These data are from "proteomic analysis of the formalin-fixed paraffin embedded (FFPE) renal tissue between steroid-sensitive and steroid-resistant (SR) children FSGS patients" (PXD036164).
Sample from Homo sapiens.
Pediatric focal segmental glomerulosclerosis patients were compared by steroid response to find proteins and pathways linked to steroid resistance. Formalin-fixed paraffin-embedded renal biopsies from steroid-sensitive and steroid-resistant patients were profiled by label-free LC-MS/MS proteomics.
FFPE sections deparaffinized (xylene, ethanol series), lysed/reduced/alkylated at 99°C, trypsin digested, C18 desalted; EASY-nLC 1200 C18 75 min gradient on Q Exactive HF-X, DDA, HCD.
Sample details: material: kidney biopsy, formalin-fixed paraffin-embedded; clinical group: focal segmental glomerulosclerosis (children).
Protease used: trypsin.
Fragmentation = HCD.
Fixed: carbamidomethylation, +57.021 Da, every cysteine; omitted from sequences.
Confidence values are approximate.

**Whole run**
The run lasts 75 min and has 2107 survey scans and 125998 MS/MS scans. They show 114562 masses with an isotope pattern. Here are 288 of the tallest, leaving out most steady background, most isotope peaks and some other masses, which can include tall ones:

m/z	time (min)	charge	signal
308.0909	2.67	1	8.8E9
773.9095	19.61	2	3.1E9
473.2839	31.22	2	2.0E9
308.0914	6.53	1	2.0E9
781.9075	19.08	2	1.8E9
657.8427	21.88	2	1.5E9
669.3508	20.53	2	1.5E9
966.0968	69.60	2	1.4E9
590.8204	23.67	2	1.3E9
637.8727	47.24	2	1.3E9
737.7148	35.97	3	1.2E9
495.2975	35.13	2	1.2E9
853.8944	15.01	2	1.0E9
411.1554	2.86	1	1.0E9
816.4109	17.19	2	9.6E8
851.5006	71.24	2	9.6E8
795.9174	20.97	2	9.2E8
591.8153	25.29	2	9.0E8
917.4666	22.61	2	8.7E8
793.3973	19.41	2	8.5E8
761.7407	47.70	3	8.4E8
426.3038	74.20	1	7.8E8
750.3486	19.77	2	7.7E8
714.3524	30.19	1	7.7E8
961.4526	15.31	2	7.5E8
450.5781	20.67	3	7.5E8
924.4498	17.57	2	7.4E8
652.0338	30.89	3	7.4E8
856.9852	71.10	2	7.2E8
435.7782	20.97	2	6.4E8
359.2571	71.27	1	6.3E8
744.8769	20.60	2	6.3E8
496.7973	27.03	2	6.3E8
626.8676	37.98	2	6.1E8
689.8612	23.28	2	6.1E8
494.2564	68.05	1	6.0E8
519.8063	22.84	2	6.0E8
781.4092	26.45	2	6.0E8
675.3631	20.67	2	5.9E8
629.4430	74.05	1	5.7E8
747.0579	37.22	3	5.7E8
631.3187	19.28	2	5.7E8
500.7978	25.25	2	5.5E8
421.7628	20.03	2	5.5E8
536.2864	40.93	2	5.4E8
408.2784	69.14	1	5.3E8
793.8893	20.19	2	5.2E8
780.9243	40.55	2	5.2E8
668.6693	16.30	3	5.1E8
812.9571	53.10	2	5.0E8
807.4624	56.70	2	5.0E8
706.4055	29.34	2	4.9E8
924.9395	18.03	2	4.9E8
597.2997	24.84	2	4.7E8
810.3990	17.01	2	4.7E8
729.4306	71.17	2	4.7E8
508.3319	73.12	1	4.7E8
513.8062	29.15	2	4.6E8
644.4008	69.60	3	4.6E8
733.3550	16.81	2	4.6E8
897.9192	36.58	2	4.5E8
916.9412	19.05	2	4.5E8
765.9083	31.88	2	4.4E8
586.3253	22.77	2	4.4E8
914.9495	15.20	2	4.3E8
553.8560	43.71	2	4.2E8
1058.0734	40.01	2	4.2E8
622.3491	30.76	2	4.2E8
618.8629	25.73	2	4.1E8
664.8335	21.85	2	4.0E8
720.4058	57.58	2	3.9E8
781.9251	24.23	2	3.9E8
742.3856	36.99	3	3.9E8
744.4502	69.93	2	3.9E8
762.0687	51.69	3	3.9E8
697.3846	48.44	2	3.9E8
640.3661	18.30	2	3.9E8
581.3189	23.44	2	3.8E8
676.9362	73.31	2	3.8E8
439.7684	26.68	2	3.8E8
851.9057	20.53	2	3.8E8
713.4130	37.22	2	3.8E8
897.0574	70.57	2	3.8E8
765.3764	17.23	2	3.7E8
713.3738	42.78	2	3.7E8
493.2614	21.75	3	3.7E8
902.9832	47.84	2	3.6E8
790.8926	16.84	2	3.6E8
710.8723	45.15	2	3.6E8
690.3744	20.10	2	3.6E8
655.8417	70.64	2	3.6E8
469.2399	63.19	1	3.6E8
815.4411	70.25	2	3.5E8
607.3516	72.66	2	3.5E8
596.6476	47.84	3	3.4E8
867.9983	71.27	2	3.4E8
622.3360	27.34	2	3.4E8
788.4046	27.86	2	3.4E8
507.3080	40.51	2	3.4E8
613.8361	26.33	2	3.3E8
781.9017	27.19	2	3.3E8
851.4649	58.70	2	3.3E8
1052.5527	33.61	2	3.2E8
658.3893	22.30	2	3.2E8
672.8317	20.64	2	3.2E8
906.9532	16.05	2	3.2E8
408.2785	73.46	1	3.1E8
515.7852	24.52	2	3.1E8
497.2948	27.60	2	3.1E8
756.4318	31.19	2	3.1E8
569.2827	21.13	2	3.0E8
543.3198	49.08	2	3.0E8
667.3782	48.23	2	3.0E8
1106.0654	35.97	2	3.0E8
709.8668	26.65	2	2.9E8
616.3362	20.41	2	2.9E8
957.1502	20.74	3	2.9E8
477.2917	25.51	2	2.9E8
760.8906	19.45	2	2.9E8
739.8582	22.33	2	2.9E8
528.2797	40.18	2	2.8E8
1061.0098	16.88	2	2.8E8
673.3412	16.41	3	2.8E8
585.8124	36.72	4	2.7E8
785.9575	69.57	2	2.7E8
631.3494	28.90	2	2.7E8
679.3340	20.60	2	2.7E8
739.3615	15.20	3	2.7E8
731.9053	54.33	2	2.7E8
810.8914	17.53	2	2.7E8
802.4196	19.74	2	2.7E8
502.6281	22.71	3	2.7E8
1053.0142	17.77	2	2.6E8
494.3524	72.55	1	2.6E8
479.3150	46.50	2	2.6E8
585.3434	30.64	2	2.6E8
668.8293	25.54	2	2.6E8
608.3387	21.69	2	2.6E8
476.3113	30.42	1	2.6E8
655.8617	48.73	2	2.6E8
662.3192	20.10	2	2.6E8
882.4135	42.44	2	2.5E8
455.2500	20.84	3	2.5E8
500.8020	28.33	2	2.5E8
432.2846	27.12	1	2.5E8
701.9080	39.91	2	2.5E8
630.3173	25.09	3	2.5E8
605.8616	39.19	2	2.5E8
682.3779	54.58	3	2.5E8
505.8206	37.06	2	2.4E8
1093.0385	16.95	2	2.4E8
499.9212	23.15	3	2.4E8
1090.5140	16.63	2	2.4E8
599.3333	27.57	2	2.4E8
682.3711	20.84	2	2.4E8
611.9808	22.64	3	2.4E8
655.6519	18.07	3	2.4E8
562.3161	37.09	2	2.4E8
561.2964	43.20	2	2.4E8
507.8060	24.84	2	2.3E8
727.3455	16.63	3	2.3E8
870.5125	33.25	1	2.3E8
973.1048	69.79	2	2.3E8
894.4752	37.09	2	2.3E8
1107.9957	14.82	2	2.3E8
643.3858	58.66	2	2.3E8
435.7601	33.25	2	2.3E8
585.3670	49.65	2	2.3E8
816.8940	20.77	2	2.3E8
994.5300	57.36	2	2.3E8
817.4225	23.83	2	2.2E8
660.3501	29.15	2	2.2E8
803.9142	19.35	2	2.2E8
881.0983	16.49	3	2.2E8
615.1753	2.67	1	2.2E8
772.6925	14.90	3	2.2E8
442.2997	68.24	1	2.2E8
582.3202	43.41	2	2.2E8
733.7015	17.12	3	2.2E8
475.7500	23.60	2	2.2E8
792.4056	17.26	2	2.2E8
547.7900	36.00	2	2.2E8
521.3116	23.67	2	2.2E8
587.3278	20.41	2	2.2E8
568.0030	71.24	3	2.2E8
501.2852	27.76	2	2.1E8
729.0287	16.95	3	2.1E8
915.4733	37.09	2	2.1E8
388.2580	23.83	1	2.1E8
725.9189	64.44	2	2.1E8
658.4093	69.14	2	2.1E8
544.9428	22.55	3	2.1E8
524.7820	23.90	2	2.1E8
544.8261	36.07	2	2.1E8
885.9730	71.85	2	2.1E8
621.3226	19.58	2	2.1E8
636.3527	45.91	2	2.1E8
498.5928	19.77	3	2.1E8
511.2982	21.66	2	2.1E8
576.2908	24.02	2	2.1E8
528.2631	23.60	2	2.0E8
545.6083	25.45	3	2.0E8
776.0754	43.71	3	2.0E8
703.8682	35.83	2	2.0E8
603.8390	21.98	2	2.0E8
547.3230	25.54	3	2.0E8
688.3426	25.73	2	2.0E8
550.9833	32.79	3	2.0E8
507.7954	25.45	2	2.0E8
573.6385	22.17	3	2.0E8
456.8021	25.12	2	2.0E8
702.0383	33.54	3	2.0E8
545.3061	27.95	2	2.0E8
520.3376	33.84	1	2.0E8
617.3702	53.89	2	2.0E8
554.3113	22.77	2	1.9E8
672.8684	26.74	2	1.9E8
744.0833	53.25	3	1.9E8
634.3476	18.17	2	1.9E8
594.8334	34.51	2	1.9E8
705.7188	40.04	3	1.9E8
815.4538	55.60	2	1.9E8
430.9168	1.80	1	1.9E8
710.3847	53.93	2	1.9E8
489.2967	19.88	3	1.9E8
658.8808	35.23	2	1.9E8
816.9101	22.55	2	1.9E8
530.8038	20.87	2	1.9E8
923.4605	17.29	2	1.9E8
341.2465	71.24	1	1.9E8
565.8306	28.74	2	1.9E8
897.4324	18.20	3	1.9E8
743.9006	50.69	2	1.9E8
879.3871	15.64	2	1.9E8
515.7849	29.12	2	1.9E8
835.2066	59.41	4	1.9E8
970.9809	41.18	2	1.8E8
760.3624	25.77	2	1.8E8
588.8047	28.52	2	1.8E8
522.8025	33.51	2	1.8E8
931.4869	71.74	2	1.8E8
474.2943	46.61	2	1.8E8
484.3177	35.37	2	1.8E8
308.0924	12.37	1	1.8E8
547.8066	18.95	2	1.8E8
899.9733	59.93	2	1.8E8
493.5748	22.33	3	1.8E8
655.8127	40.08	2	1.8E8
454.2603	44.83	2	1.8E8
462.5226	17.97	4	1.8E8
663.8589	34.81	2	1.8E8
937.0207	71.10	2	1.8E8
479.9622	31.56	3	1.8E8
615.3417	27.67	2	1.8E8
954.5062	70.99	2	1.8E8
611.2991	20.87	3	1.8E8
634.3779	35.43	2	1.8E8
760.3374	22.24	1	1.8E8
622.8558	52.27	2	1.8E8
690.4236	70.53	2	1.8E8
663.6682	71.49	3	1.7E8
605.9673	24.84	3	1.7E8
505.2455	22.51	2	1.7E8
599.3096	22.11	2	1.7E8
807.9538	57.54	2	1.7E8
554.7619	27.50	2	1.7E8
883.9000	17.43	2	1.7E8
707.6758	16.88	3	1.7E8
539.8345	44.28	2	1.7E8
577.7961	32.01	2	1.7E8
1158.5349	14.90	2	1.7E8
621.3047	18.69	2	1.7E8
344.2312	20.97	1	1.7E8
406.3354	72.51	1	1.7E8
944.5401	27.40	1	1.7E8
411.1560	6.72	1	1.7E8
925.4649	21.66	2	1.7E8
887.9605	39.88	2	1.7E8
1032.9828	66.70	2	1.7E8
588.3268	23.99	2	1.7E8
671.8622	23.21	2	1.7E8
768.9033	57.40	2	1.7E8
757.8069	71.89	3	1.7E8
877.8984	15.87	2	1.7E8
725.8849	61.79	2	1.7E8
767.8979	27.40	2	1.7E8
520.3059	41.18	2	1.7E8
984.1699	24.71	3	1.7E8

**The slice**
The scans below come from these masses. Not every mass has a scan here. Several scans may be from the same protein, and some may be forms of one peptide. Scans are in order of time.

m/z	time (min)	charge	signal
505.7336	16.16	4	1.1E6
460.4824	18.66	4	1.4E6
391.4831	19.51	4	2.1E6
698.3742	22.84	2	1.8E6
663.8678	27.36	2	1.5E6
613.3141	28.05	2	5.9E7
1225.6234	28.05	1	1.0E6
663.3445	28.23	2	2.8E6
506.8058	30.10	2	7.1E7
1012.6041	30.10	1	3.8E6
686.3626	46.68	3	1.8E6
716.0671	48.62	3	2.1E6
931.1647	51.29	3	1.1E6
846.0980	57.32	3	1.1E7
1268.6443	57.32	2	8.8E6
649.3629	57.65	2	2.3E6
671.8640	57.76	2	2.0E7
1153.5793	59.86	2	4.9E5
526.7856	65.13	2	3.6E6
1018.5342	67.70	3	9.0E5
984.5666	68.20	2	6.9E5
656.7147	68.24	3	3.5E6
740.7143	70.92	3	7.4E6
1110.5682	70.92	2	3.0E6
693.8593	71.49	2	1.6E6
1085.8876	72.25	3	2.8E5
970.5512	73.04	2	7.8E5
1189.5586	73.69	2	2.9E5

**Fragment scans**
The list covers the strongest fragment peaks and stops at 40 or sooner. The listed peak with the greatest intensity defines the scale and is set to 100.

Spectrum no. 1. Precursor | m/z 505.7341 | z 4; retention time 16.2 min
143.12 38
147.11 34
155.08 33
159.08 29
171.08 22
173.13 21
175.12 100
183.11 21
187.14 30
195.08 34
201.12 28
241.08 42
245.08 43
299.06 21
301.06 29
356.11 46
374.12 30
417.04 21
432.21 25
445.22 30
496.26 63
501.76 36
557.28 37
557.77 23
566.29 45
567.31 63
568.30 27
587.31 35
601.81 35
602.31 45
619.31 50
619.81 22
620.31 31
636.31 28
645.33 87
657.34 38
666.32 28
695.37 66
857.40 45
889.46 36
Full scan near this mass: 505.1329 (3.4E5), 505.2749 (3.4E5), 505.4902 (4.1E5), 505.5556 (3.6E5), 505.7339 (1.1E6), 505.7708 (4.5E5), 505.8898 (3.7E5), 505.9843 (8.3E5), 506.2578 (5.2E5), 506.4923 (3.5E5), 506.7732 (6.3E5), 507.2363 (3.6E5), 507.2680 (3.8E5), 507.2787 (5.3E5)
Top candidate: EEDEEVSAELGHQAPSHR
Assignment confidence: 99%
Runners-up: none close
Peak identities: y1 = 175.12 | y4 = 496.26 | y5 = 567.31 | y6 = 695.37 | y8 = 889.46 | y8²⁺ = 445.22 | y9²⁺ = 501.76 | y10²⁺ = 566.29 | y11²⁺ = 601.81 | y12²⁺ = 645.33 | b3 = 374.12 | y10-H2O²⁺ = 557.28 | y10-NH3²⁺ = 557.77 | y12-H2O²⁺ = 636.31 | b2-H2O = 241.08 | b3-H2O = 356.11 | internal SA = 159.08 | internal ED = 245.08 | y11²⁺ iso1 = 602.31

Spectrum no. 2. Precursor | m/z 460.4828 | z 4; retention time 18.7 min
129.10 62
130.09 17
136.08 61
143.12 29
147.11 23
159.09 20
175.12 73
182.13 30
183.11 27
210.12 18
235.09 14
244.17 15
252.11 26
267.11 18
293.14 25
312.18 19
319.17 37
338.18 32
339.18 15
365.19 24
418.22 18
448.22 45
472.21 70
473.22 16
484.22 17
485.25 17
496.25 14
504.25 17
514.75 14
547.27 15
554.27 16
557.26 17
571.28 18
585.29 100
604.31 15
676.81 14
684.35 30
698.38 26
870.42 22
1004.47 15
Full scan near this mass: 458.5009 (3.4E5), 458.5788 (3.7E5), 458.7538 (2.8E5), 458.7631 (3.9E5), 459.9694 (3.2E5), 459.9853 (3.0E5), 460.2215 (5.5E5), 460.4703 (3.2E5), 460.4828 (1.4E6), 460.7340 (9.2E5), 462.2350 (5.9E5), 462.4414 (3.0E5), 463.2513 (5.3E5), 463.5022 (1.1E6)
Top candidate: NHIMHLEEHLLCHR
Assignment confidence: 99%
Runners-up: none close
Peak identities: y1 = 175.12 | y2 = 312.18 | y3 = 472.21 | y4 = 585.29 | y5 = 698.38 | y6²⁺ = 418.22 | y8²⁺ = 547.27 | b2 = 252.11 | b3 = 365.19 | b8 = 1004.47 | b11²⁺ = 684.35 | b2-NH3 = 235.09

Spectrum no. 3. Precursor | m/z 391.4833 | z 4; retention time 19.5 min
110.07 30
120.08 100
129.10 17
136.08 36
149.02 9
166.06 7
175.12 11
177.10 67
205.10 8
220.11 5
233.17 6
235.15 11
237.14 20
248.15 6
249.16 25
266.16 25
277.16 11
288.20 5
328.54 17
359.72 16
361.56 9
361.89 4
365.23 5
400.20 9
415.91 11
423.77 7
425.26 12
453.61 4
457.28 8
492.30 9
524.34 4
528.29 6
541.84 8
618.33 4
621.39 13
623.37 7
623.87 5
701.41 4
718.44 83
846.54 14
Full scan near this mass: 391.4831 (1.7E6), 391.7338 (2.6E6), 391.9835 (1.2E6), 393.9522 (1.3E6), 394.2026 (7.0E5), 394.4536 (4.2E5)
Top candidate: GFIYVHKPPVHIR
Assignment confidence: 99%
Runners-up: none close
Peak identities: y1 = 175.12 | y2 = 288.20 | y3 = 425.26 | y5 = 621.39 | y6 = 718.44 | y6²⁺ = 359.72 | y7 = 846.54 | y7²⁺ = 423.77 | y8²⁺ = 492.30 | y8³⁺ = 328.54 | y9²⁺ = 541.84 | y9³⁺ = 361.56 | y10²⁺ = 623.37 | y10³⁺ = 415.91 | y11³⁺ = 453.61 | b2 = 205.10 | y6-NH3 = 701.41 | a2 = 177.10 | internal VH = 237.14 | internal IY-CO = 249.16 | internal HK = 266.16 | internal IY = 277.16 | internal VHK = 365.23 | internal YVH = 400.20 | internal YVHK = 528.29 | immonium H = 110.07 | immonium F = 120.08 | immonium Y = 136.08

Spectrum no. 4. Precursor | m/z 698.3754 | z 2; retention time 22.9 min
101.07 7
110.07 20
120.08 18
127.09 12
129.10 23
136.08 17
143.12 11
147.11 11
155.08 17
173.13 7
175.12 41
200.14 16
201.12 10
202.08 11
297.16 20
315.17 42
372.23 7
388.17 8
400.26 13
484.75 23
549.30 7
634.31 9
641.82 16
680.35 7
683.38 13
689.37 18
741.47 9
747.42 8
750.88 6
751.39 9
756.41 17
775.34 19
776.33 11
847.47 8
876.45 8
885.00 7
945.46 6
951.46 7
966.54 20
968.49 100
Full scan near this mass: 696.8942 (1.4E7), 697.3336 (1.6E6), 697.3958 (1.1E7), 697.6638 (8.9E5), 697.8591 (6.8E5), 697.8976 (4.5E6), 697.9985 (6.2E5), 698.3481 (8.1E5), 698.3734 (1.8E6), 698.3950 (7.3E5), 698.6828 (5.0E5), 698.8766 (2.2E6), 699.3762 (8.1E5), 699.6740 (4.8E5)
Top candidate: ISNIPDEYFK[Methyl]R
Assignment confidence: 60%
Runners-up: ISNIPDE[Methyl]YFKR (25%); anything else (15%)
Peak identities, assuming the first: y1 = 175.12 | y5 = 756.41 | y7 = 968.49 | y7²⁺ = 484.75 | y10²⁺ = 641.82 | b2 = 201.12 | b3 = 315.17 | y7-NH3 = 951.46 | b3-H2O = 297.16 | a2 = 173.13 | parent-H2O²⁺ = 689.37 | internal SN = 202.08 | immonium F = 120.08 | immonium Y = 136.08

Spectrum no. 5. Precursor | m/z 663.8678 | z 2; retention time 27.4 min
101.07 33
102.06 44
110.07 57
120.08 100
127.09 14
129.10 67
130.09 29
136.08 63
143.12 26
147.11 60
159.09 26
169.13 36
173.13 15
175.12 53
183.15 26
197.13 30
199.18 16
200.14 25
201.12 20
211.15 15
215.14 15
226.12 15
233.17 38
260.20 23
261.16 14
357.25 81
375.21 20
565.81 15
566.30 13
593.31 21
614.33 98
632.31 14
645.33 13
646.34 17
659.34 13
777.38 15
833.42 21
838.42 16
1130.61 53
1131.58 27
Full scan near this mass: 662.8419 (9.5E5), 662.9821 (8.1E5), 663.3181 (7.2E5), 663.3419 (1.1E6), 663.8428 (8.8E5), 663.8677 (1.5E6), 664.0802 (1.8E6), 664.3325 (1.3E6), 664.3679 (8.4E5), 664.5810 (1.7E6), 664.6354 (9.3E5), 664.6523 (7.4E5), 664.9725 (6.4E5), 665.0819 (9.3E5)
Top candidate: VPPTVTNAVSWR
Assignment confidence: 90%
Runners-up: none close
Peak identities: y1 = 175.12 | y7 = 833.42 | y10 = 1130.61 | y10²⁺ = 565.81 | y11²⁺ = 614.33 | b2 = 197.13 | a2 = 169.13 | immonium W = 159.09

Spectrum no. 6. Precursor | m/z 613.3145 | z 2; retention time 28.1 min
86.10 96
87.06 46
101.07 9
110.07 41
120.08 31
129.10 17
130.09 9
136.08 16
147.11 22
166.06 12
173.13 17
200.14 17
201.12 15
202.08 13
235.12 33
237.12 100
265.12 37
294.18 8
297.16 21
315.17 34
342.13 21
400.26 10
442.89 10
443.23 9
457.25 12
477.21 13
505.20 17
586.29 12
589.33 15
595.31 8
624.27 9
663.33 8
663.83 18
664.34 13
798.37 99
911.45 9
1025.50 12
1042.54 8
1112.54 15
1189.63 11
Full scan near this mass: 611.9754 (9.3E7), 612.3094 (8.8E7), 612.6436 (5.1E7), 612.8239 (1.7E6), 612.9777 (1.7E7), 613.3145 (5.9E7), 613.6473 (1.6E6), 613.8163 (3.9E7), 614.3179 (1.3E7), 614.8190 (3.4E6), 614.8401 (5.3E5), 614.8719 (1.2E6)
Top candidate: ISNIPDEYFK
Assignment confidence: 99%
Runners-up: none close
Peak identities: y1 = 147.11 | y2 = 294.18 | y3 = 457.25 | y4 = 586.29 | y6 = 798.37 | y7 = 911.45 | y8 = 1025.50 | y9 = 1112.54 | b2 = 201.12 | b3 = 315.17 | y1-H2O = 129.10 | y1-NH3 = 130.09 | b3-H2O = 297.16 | a2 = 173.13 | internal SN = 202.08 | internal PDE = 342.13 | internal PDEY = 505.20 | immonium L/I = 86.10 | immonium N = 87.06 | immonium F = 120.08 | immonium Y = 136.08

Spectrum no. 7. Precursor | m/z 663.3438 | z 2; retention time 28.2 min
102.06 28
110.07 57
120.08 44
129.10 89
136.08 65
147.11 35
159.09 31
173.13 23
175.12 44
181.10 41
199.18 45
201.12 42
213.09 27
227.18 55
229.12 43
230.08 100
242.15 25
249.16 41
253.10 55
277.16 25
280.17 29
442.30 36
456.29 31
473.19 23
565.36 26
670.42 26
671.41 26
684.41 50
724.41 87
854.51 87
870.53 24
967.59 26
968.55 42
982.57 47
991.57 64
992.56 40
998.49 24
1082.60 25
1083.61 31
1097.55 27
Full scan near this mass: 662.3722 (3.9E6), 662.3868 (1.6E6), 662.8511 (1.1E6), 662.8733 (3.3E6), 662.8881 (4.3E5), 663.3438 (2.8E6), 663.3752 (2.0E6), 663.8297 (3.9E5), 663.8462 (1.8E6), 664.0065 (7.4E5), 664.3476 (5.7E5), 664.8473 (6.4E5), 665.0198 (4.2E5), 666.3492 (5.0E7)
Top candidate: unidentified

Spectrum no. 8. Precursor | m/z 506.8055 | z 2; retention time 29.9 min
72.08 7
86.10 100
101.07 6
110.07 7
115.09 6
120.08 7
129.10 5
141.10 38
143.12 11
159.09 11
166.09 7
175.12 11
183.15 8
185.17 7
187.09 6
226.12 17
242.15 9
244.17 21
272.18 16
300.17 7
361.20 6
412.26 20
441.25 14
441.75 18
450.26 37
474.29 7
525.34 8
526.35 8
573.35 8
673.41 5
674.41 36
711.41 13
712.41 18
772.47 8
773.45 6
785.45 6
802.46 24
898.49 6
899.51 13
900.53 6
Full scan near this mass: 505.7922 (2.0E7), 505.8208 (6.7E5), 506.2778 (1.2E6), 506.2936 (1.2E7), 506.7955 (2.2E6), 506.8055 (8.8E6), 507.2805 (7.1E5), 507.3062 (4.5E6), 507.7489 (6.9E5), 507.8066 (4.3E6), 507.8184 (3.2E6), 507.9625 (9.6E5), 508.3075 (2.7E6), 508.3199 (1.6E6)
Top candidate: IPQTVLWR
Assignment confidence: 99%
Runners-up: none close
Peak identities: y1 = 175.12 | y2 = 361.20 | y3 = 474.29 | y4 = 573.35 | y5 = 674.41 | y6 = 802.46 | y7 = 899.51 | y7²⁺ = 450.26 | y6-NH3 = 785.45 | y7-H2O²⁺ = 441.25 | y7-NH3²⁺ = 441.75 | a2 = 183.15 | internal PQ = 226.12 | immonium V = 72.08 | immonium L/I = 86.10 | immonium Q = 101.07 | immonium W = 159.09

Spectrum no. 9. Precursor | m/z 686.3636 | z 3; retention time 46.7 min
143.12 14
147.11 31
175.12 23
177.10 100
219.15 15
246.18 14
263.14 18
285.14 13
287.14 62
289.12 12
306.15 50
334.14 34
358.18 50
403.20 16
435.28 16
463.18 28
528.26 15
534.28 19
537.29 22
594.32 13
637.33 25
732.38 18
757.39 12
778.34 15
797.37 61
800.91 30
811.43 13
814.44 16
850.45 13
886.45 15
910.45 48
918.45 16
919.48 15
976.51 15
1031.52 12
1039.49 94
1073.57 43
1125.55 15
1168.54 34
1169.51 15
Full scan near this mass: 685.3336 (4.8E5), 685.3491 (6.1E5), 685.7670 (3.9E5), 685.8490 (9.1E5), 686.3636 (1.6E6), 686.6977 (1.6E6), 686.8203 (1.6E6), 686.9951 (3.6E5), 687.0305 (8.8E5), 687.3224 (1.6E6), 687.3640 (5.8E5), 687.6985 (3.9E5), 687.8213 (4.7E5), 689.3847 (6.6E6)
Top candidate: [Acetyl]-MLAVHFDKPGGPENLYVK
Assignment confidence: 99%
Runners-up: none close
Peak identities: y1 = 147.11 | y2 = 246.18 | y9 = 976.51 | y10 = 1073.57 | y10²⁺ = 537.29 | y13²⁺ = 732.38 | y14²⁺ = 800.91 | y15²⁺ = 850.45 | b2 = 287.14 | b3 = 358.18 | b5 = 594.32 | internal HFDK = 528.26

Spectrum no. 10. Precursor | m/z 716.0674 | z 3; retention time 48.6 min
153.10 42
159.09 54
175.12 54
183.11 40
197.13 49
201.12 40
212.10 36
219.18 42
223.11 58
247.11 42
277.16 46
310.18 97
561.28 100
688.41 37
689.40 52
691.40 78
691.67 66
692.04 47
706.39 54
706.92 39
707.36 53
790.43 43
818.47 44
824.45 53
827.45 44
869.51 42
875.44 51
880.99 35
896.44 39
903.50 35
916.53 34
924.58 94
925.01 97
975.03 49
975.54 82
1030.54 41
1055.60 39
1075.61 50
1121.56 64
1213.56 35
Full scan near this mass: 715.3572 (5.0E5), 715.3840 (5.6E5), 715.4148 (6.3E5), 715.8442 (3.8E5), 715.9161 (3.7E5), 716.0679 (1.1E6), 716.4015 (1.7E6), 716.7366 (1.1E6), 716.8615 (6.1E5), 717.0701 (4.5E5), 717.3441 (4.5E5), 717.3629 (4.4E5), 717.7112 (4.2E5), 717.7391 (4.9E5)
Top candidate: unknown

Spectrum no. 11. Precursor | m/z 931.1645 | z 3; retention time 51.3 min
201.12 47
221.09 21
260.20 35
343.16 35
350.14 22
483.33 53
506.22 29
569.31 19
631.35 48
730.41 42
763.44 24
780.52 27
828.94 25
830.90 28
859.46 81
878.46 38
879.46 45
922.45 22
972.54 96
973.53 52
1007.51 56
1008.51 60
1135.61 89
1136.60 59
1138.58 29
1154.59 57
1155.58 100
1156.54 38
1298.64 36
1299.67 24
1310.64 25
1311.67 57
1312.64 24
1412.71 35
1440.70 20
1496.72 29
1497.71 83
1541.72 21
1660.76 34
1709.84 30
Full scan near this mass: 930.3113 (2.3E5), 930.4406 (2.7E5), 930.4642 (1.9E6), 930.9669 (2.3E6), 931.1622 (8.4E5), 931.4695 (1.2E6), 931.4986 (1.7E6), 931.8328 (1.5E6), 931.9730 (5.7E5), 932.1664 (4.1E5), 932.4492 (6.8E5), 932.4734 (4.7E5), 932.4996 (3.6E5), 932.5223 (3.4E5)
Top candidate: LK[Methyl]NIPTVNENLENYYLEVNQLEK
Assignment confidence: 35%
Runners-up: anything else (65%)
Peak identities: y5 = 631.35 | y6 = 730.41 | y7 = 859.46 | y8 = 972.54 | y9 = 1135.61 | y10 = 1298.64 | y11 = 1412.71 | b4 = 483.33 | b10²⁺ = 569.31 | b14²⁺ = 828.94 | internal VNE = 343.16

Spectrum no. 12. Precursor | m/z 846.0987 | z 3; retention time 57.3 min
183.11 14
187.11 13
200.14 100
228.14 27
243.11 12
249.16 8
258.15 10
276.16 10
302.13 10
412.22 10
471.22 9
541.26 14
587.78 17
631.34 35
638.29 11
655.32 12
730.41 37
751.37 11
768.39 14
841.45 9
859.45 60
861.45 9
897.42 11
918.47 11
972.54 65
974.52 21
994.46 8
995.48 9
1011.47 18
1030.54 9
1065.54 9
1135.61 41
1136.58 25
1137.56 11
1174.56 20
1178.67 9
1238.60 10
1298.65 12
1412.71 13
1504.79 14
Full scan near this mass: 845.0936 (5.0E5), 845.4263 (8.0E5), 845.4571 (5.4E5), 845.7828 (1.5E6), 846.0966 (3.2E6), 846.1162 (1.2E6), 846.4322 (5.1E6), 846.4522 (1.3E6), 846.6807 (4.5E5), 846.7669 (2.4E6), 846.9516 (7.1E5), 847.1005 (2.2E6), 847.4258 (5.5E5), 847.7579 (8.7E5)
Top candidate: NIPTVNENLENYYLEVNQLEK
Assignment confidence: 95%
Runners-up: none close
Peak identities: y2 = 276.16 | y5 = 631.34 | y6 = 730.41 | y7 = 859.45 | y8 = 972.54 | y9 = 1135.61 | y11 = 1412.71 | b2 = 228.14 | b7 = 768.39 | b11 = 1238.60 | y2-H2O = 258.15 | y7-H2O = 841.45 | b7-NH3 = 751.37 | a2 = 200.14 | internal PTVN = 412.22 | internal NENL = 471.22 | internal PTVNE = 541.26

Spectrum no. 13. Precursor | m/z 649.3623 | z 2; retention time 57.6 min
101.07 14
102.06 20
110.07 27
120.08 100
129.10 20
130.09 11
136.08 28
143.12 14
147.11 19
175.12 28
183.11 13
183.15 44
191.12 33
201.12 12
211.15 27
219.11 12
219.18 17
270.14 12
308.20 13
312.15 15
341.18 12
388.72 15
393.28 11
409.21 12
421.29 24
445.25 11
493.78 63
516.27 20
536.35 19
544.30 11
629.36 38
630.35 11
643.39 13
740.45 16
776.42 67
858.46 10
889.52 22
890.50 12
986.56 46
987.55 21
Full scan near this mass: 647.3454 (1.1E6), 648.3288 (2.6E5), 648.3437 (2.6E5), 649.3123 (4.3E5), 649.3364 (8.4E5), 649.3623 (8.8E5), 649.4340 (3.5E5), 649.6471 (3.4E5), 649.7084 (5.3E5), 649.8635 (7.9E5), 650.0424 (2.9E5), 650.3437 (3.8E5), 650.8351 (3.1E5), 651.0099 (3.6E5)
Top candidate: not identified

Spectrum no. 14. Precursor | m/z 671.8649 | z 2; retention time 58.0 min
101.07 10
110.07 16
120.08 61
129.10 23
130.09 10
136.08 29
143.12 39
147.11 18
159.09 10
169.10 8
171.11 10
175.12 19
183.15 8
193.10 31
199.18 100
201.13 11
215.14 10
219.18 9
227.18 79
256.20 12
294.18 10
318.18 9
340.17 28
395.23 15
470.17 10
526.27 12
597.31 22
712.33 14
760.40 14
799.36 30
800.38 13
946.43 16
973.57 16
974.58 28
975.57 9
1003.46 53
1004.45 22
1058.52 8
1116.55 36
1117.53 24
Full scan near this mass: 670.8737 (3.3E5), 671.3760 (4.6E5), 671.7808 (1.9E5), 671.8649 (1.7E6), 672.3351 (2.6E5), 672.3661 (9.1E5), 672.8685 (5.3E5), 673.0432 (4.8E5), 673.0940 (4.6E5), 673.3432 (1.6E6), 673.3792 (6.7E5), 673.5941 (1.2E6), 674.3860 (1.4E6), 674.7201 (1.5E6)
Top candidate: ILLGFSDAMTFK
Assignment confidence: 65%
Runners-up: LLLGFSDAMTFK (35%)
Peak identities, assuming the first: y1 = 147.11 | y2 = 294.18 | y3 = 395.23 | y4 = 526.27 | y5 = 597.31 | y6 = 712.33 | y7 = 799.36 | y8 = 946.43 | y9 = 1003.46 | y10 = 1116.55 | b2 = 227.18 | y1-H2O = 129.10 | y1-NH3 = 130.09 | a2 = 199.18 | internal LG-CO = 143.12 | internal LG = 171.11 | internal LGF = 318.18 | immonium F = 120.08

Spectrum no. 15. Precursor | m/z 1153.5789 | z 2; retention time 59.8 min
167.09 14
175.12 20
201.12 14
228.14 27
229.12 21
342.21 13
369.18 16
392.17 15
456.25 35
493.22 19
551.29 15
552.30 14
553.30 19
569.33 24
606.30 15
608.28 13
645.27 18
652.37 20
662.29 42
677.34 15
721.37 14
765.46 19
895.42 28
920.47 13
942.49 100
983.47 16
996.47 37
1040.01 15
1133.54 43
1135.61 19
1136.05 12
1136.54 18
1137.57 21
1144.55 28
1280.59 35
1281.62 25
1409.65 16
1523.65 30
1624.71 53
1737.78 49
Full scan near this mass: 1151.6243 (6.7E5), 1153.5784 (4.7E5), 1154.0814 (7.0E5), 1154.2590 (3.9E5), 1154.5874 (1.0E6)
Top candidate: EVLNILTNEFHTSMALTGCR
Assignment confidence: 99%
Runners-up: none close
Peak identities: y1 = 175.12 | y3 = 392.17 | y4 = 493.22 | y5 = 606.30 | y6 = 677.34 | y8 = 895.42 | y9 = 996.47 | y10 = 1133.54 | y11 = 1280.59 | y12 = 1409.65 | y13 = 1523.65 | y14 = 1624.71 | y15 = 1737.78 | b2 = 229.12 | b3 = 342.21 | b4 = 456.25 | b5 = 569.33 | b5-NH3 = 552.30 | b7-H2O = 765.46 | a2 = 201.12 | parent-H2O²⁺ = 1144.55 | internal LN = 228.14

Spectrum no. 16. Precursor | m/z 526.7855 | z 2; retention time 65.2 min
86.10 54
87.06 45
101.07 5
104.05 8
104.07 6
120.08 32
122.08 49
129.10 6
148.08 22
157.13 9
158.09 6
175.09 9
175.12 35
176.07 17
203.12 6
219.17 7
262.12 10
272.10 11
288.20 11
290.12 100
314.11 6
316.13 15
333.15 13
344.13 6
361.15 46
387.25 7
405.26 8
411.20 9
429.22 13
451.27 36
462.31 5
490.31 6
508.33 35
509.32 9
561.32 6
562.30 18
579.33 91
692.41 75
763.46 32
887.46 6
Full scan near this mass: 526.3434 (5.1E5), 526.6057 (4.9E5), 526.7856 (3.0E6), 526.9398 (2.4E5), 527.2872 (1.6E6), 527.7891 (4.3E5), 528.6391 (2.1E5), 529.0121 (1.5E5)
Top candidate: [Formyl]-FNALQYLR
Assignment confidence: 90%
Runners-up: none close
Peak identities: y1 = 175.12 | y2 = 288.20 | y3 = 451.27 | y4 = 579.33 | y5 = 692.41 | y6 = 763.46 | b1 = 176.07 | b2 = 290.12 | b3 = 361.15 | y1-NH3 = 158.09 | y4-H2O = 561.32 | y4-NH3 = 562.30 | b2-H2O = 272.10 | b3-NH3 = 344.13 | a1 = 148.08 | a2 = 262.12 | a3 = 333.15 | immonium L/I = 86.10 | immonium N = 87.06 | immonium Q = 101.07 | immonium F = 120.08

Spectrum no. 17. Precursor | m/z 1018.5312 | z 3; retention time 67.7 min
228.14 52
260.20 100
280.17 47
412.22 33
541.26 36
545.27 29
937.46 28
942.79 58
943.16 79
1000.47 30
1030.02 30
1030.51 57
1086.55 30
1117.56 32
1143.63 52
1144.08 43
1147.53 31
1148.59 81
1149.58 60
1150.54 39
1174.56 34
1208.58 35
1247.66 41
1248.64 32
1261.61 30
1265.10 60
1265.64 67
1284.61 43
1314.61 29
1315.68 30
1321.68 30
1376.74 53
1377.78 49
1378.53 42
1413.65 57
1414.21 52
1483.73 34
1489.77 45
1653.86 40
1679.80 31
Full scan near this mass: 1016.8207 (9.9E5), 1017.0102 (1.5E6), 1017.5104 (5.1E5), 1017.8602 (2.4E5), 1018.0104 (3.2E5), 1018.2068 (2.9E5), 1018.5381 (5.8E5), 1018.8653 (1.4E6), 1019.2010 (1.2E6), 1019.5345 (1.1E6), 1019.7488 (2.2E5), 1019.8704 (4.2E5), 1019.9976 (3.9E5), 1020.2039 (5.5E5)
Top candidate: NIPTVNENLENYYLEVNQLEK[Methyl]FDIK
Assignment confidence: 20%
Runners-up: NIPTVNENLENYYLEVNQLE[Methyl]KFDIK (5%); NIPTVNENLENYYLE[Methyl]VNQLEKFDIK (5%); NIPTVNENLENYYLEVNQLEKFD[Methyl]IK (5%); anything else (65%)
Peak identities, assuming the first: y2 = 260.20 | y11 = 1376.74 | y16²⁺ = 1030.02 | y17²⁺ = 1086.55 | b2 = 228.14 | y16²⁺ iso1 = 1030.51

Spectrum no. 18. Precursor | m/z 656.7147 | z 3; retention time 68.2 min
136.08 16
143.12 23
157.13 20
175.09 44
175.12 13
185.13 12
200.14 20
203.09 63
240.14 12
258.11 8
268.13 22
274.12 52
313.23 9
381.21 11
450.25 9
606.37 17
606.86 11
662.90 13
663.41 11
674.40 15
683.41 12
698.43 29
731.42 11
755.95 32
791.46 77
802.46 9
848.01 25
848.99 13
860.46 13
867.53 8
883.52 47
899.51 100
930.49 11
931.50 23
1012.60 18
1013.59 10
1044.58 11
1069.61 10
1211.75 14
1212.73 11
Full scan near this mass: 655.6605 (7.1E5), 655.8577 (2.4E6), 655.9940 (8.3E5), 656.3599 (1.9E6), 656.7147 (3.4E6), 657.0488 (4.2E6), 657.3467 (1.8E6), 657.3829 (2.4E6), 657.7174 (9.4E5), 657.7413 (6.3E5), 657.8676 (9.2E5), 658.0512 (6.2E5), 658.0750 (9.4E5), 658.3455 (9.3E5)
Relative to scan 8, this peptide measures about 955.53 Da heavier. The peaks in common include that scan's y1, y5, y6, y7 and y7²⁺.
Top candidate: AMAIADALGK[Methyl]IPQTVLWR
Assignment confidence: 90%
Runners-up: none close
Peak identities: y1 = 175.12 | y5 = 674.40 | y6 = 802.46 | y7 = 899.51 | y7²⁺ = 450.25 | y8 = 1012.60 | y10 = 1211.75 | y10²⁺ = 606.37 | y11²⁺ = 662.90 | y12²⁺ = 698.43 | y13²⁺ = 755.95 | y14²⁺ = 791.46 | y15²⁺ = 848.01 | y16²⁺ = 883.52 | b2 = 203.09 | b3 = 274.12 | b11 = 1069.61 | a2 = 175.09 | internal AI-CO = 157.13 | internal AI = 185.13 | internal GK[Methyl] = 200.14 | internal ADA = 258.11 | internal LGK[Methyl] = 313.23

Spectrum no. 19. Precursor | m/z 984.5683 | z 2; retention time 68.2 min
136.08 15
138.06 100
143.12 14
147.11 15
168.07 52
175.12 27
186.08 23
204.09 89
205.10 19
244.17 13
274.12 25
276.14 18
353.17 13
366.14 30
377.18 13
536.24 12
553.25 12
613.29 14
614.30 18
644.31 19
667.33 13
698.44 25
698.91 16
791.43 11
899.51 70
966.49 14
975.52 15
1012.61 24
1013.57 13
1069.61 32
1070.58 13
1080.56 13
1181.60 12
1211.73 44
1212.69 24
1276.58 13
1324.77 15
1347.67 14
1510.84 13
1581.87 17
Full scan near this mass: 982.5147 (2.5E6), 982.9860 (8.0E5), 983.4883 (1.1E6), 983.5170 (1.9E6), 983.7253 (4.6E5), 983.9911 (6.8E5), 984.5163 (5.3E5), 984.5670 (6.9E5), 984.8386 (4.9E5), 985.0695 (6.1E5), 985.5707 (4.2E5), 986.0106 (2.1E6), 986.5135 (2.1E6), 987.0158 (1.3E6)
Top candidate: AMAIADALGK[Methyl]IPQTVLWR
Assignment confidence: 40%
Runners-up: anything else (60%)
Peak identities: y1 = 175.12 | y7 = 899.51 | y8 = 1012.61 | y10 = 1211.73 | y12²⁺ = 698.44 | b3 = 274.12 | b7 = 644.31 | b11 = 1069.61

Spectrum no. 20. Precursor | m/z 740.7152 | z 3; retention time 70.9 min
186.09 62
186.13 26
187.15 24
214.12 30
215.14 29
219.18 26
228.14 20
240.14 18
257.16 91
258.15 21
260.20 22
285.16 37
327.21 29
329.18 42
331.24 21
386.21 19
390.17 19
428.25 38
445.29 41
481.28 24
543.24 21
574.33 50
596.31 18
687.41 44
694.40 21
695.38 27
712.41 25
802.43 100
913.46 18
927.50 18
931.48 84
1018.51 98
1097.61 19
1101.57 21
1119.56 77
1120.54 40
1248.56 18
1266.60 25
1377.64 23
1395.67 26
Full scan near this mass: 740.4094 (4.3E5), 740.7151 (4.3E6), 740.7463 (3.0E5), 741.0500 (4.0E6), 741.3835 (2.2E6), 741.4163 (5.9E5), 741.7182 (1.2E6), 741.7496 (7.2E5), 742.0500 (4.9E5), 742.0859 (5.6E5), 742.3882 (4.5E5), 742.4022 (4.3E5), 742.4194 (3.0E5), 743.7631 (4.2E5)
Top candidate: GAGVTLNVLEM[Oxidation]TSEDLENALK
Assignment confidence: 99%
Runners-up: none close
Peak identities: y2 = 260.20 | y3 = 331.24 | y5 = 574.33 | y6 = 687.41 | y7 = 802.43 | y8 = 931.48 | y9 = 1018.51 | y10 = 1119.56 | y11 = 1266.60 | b3 = 186.09 | b4 = 285.16 | b5 = 386.21 | b8 = 712.41 | b11 = 1101.57 | y4-NH3 = 428.25 | y12-H2O = 1377.64 | b6-H2O = 481.28 | b7-NH3 = 596.31 | b8-NH3 = 695.38 | a4 = 257.16 | internal NV-CO = 186.13 | internal TL-CO = 187.15 | internal NV = 214.12 | internal TL = 215.14 | internal LN = 228.14 | internal LNV = 327.21 | internal TLN = 329.18 | internal LEM[Oxidation] = 390.17

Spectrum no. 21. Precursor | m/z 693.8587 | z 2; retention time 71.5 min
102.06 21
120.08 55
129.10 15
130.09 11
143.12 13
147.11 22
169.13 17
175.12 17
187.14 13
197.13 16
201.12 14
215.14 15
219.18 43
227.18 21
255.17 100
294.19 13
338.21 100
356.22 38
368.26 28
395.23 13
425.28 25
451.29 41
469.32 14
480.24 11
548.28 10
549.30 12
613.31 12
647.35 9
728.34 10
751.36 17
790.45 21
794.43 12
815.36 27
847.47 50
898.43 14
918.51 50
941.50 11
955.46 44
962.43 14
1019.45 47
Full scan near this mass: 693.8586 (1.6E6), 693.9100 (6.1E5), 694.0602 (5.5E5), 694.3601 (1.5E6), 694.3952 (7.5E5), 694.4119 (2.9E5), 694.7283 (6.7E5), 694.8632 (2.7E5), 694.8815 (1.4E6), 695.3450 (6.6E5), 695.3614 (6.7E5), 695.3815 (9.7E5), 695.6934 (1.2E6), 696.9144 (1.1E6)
Top candidate: [Formyl]-LLLGFSDAM[Oxidation]TFK
Assignment confidence: 45%
Runners-up: [Formyl]-ILLGFSDAM[Oxidation]TFK (45%)
Peak identities, assuming the first: y1 = 147.11 | y2 = 294.19 | y3 = 395.23 | y5 = 613.31 | y6 = 728.34 | y7 = 815.36 | y8 = 962.43 | y9 = 1019.45 | b2 = 255.17 | b3 = 368.26 | b4 = 425.28 | y1-H2O = 129.10 | y1-NH3 = 130.09 | y7-CH4SO = 751.36 | y8-CH4SO = 898.43 | y9-CH4SO = 955.46 | a2 = 227.18 | immonium F = 120.08

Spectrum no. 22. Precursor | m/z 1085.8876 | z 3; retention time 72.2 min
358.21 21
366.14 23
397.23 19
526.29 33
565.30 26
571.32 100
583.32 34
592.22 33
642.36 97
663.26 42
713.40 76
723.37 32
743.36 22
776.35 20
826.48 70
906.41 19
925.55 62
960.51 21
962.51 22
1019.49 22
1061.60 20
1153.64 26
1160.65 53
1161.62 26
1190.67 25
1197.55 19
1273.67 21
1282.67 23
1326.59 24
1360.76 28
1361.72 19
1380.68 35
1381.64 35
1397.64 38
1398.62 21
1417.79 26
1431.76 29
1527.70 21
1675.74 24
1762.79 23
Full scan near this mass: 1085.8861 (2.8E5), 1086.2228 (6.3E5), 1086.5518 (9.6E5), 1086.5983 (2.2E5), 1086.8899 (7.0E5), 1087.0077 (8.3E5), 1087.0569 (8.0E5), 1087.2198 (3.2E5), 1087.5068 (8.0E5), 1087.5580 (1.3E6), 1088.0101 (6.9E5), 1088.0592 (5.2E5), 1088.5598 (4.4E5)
Top candidate: AAQAAGICYITSTFASCSLEDIVIAAPEGLR
Assignment confidence: 90%
Runners-up: none close
Peak identities: y5 = 571.32 | y6 = 642.36 | y7 = 713.40 | y8 = 826.48 | y9 = 925.55 | b7 = 583.32 | b8 = 743.36 | b9 = 906.41 | b10 = 1019.49

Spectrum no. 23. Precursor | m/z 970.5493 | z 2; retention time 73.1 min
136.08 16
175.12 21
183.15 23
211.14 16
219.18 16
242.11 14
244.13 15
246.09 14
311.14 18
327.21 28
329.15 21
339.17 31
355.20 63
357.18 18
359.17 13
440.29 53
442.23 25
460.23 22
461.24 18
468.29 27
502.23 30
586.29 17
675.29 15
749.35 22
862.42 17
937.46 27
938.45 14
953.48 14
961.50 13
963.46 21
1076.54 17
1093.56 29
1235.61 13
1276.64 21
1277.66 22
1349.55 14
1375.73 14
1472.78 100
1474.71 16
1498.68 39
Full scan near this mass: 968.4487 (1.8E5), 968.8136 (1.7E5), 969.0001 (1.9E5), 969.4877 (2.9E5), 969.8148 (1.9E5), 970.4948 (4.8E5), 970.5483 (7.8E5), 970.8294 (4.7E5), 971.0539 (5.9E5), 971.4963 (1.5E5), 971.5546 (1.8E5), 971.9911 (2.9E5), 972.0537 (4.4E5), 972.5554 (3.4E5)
Top candidate: LPSGLPVSLLTLYLDNN[Ammonia-loss]K
Assignment confidence: 50%
Runners-up: LPSGLPVSLLTLYLDN[Ammonia-loss]NK (20%); anything else (30%)
Peak identities, assuming the first: y2 = 244.13 | y5 = 586.29 | y6 = 749.35 | y7 = 862.42 | y8 = 963.46 | y12 = 1375.73 | y13 = 1472.78 | b2 = 211.14 | b4 = 355.20 | a2 = 183.15 | internal PSG = 242.11 | immonium Y = 136.08

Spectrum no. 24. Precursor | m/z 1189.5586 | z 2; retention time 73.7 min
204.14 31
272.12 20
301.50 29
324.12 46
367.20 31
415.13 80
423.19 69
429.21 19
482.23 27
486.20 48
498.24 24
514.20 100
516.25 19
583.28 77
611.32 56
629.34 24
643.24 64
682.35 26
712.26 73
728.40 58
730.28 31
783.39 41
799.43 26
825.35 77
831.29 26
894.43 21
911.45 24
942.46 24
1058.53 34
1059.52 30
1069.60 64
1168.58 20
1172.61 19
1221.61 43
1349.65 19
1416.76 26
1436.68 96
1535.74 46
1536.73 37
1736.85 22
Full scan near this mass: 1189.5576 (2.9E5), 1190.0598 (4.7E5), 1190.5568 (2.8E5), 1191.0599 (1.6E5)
Top candidate: [Formyl]-EPCVESLVSQYFQTVTDYGK
Assignment confidence: 90%
Runners-up: none close
Peak identities: y2 = 204.14 | y3 = 367.20 | y4 = 482.23 | y5 = 583.28 | y6 = 682.35 | y7 = 783.39 | y8 = 911.45 | y9 = 1058.53 | y10 = 1221.61 | y11 = 1349.65 | y12 = 1436.68 | y13 = 1535.74 | b3 = 415.13 | b4 = 514.20 | b5 = 643.24 | b6 = 730.28 | y8-NH3 = 894.43 | b6-H2O = 712.26 | b7-H2O = 825.35 | a4 = 486.20

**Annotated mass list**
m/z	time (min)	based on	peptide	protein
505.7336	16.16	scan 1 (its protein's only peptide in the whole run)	EEDEEVSAELGHQAPSHR	HRC (rests on one peptide)
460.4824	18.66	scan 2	NHIMHLEEHLLCHR	UGT1A9
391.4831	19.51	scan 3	GFIYVHKPPVHIR	SSRP1
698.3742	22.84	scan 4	ISNIPDEYFK[Methyl]R (site uncertain)	LUM
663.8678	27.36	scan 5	VPPTVTNAVSWR	AP1M2
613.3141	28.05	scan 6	ISNIPDEYFK	LUM
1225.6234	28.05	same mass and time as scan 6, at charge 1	ISNIPDEYFK	LUM
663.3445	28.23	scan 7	unlabelled	-
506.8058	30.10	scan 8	IPQTVLWR	UGT1A9 (or a close relative)
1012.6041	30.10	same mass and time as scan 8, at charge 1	IPQTVLWR	UGT1A9 (or a close relative)
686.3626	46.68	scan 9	[Acetyl]-MLAVHFDKPGGPENLYVK	TP53I3
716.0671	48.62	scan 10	unlabelled	-
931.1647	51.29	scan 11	LK[Methyl]NIPTVNENLENYYLEVNQLEK (only a guess)	LUM, if the peptide is right
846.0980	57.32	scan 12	NIPTVNENLENYYLEVNQLEK	LUM
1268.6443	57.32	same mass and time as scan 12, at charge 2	NIPTVNENLENYYLEVNQLEK	LUM
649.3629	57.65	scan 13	unlabelled	-
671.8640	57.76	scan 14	ILLGFSDAMTFK (I or L uncertain)	UGT1A9 (or a close relative)
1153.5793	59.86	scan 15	EVLNILTNEFHTSMALTGCR	HAO2
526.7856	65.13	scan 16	[Formyl]-FNALQYLR	LUM
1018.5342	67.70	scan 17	NIPTVNENLENYYLEVNQLEK[Methyl]FDIK (only a guess)	LUM, if the peptide is right
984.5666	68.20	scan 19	AMAIADALGK[Methyl]IPQTVLWR (only a guess)	UGT1A9 (or a close relative), if the peptide is right
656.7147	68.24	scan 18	AMAIADALGK[Methyl]IPQTVLWR	UGT1A9 (or a close relative)
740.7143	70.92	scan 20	GAGVTLNVLEM[Oxidation]TSEDLENALK	UGT1A9 (or a close relative)
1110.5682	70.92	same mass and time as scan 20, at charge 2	GAGVTLNVLEM[Oxidation]TSEDLENALK	UGT1A9 (or a close relative)
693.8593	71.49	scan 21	[Formyl]-LLLGFSDAM[Oxidation]TFK (I or L uncertain)	UGT1A9 (or a close relative)
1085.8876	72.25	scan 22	AAQAAGICYITSTFASCSLEDIVIAAPEGLR	HAO2
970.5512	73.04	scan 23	LPSGLPVSLLTLYLDNN[Ammonia-loss]K (uncertain)	LUM, if the peptide is right
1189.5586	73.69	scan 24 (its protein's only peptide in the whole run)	[Formyl]-EPCVESLVSQYFQTVTDYGK	APOA2 (rests on one peptide)

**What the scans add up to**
- Scans 2, 8, 14, 18, 20 and 21: 6 peptides of UDP-glucuronosyltransferase 1A9 (UGT1A9, O60656). These scans cover residues 193-204, 209-222, 316-333 and 405-425 of its 530 residues. 5 of the peptides could also come from a close relative. Scan 19 may belong here too.
- Scans 4, 6, 12 and 16: 4 peptides of Lumican (LUM, P51884). These scans cover residues 217-235 and 268-288 of its 338 residues. Scans 11, 17 and 23 may belong here too.
- Scans 15 and 22: 2 peptides of 2-Hydroxyacid oxidase 2 (HAO2, Q9NYQ3). These scans cover residues 95-125 and 317-336 of its 351 residues.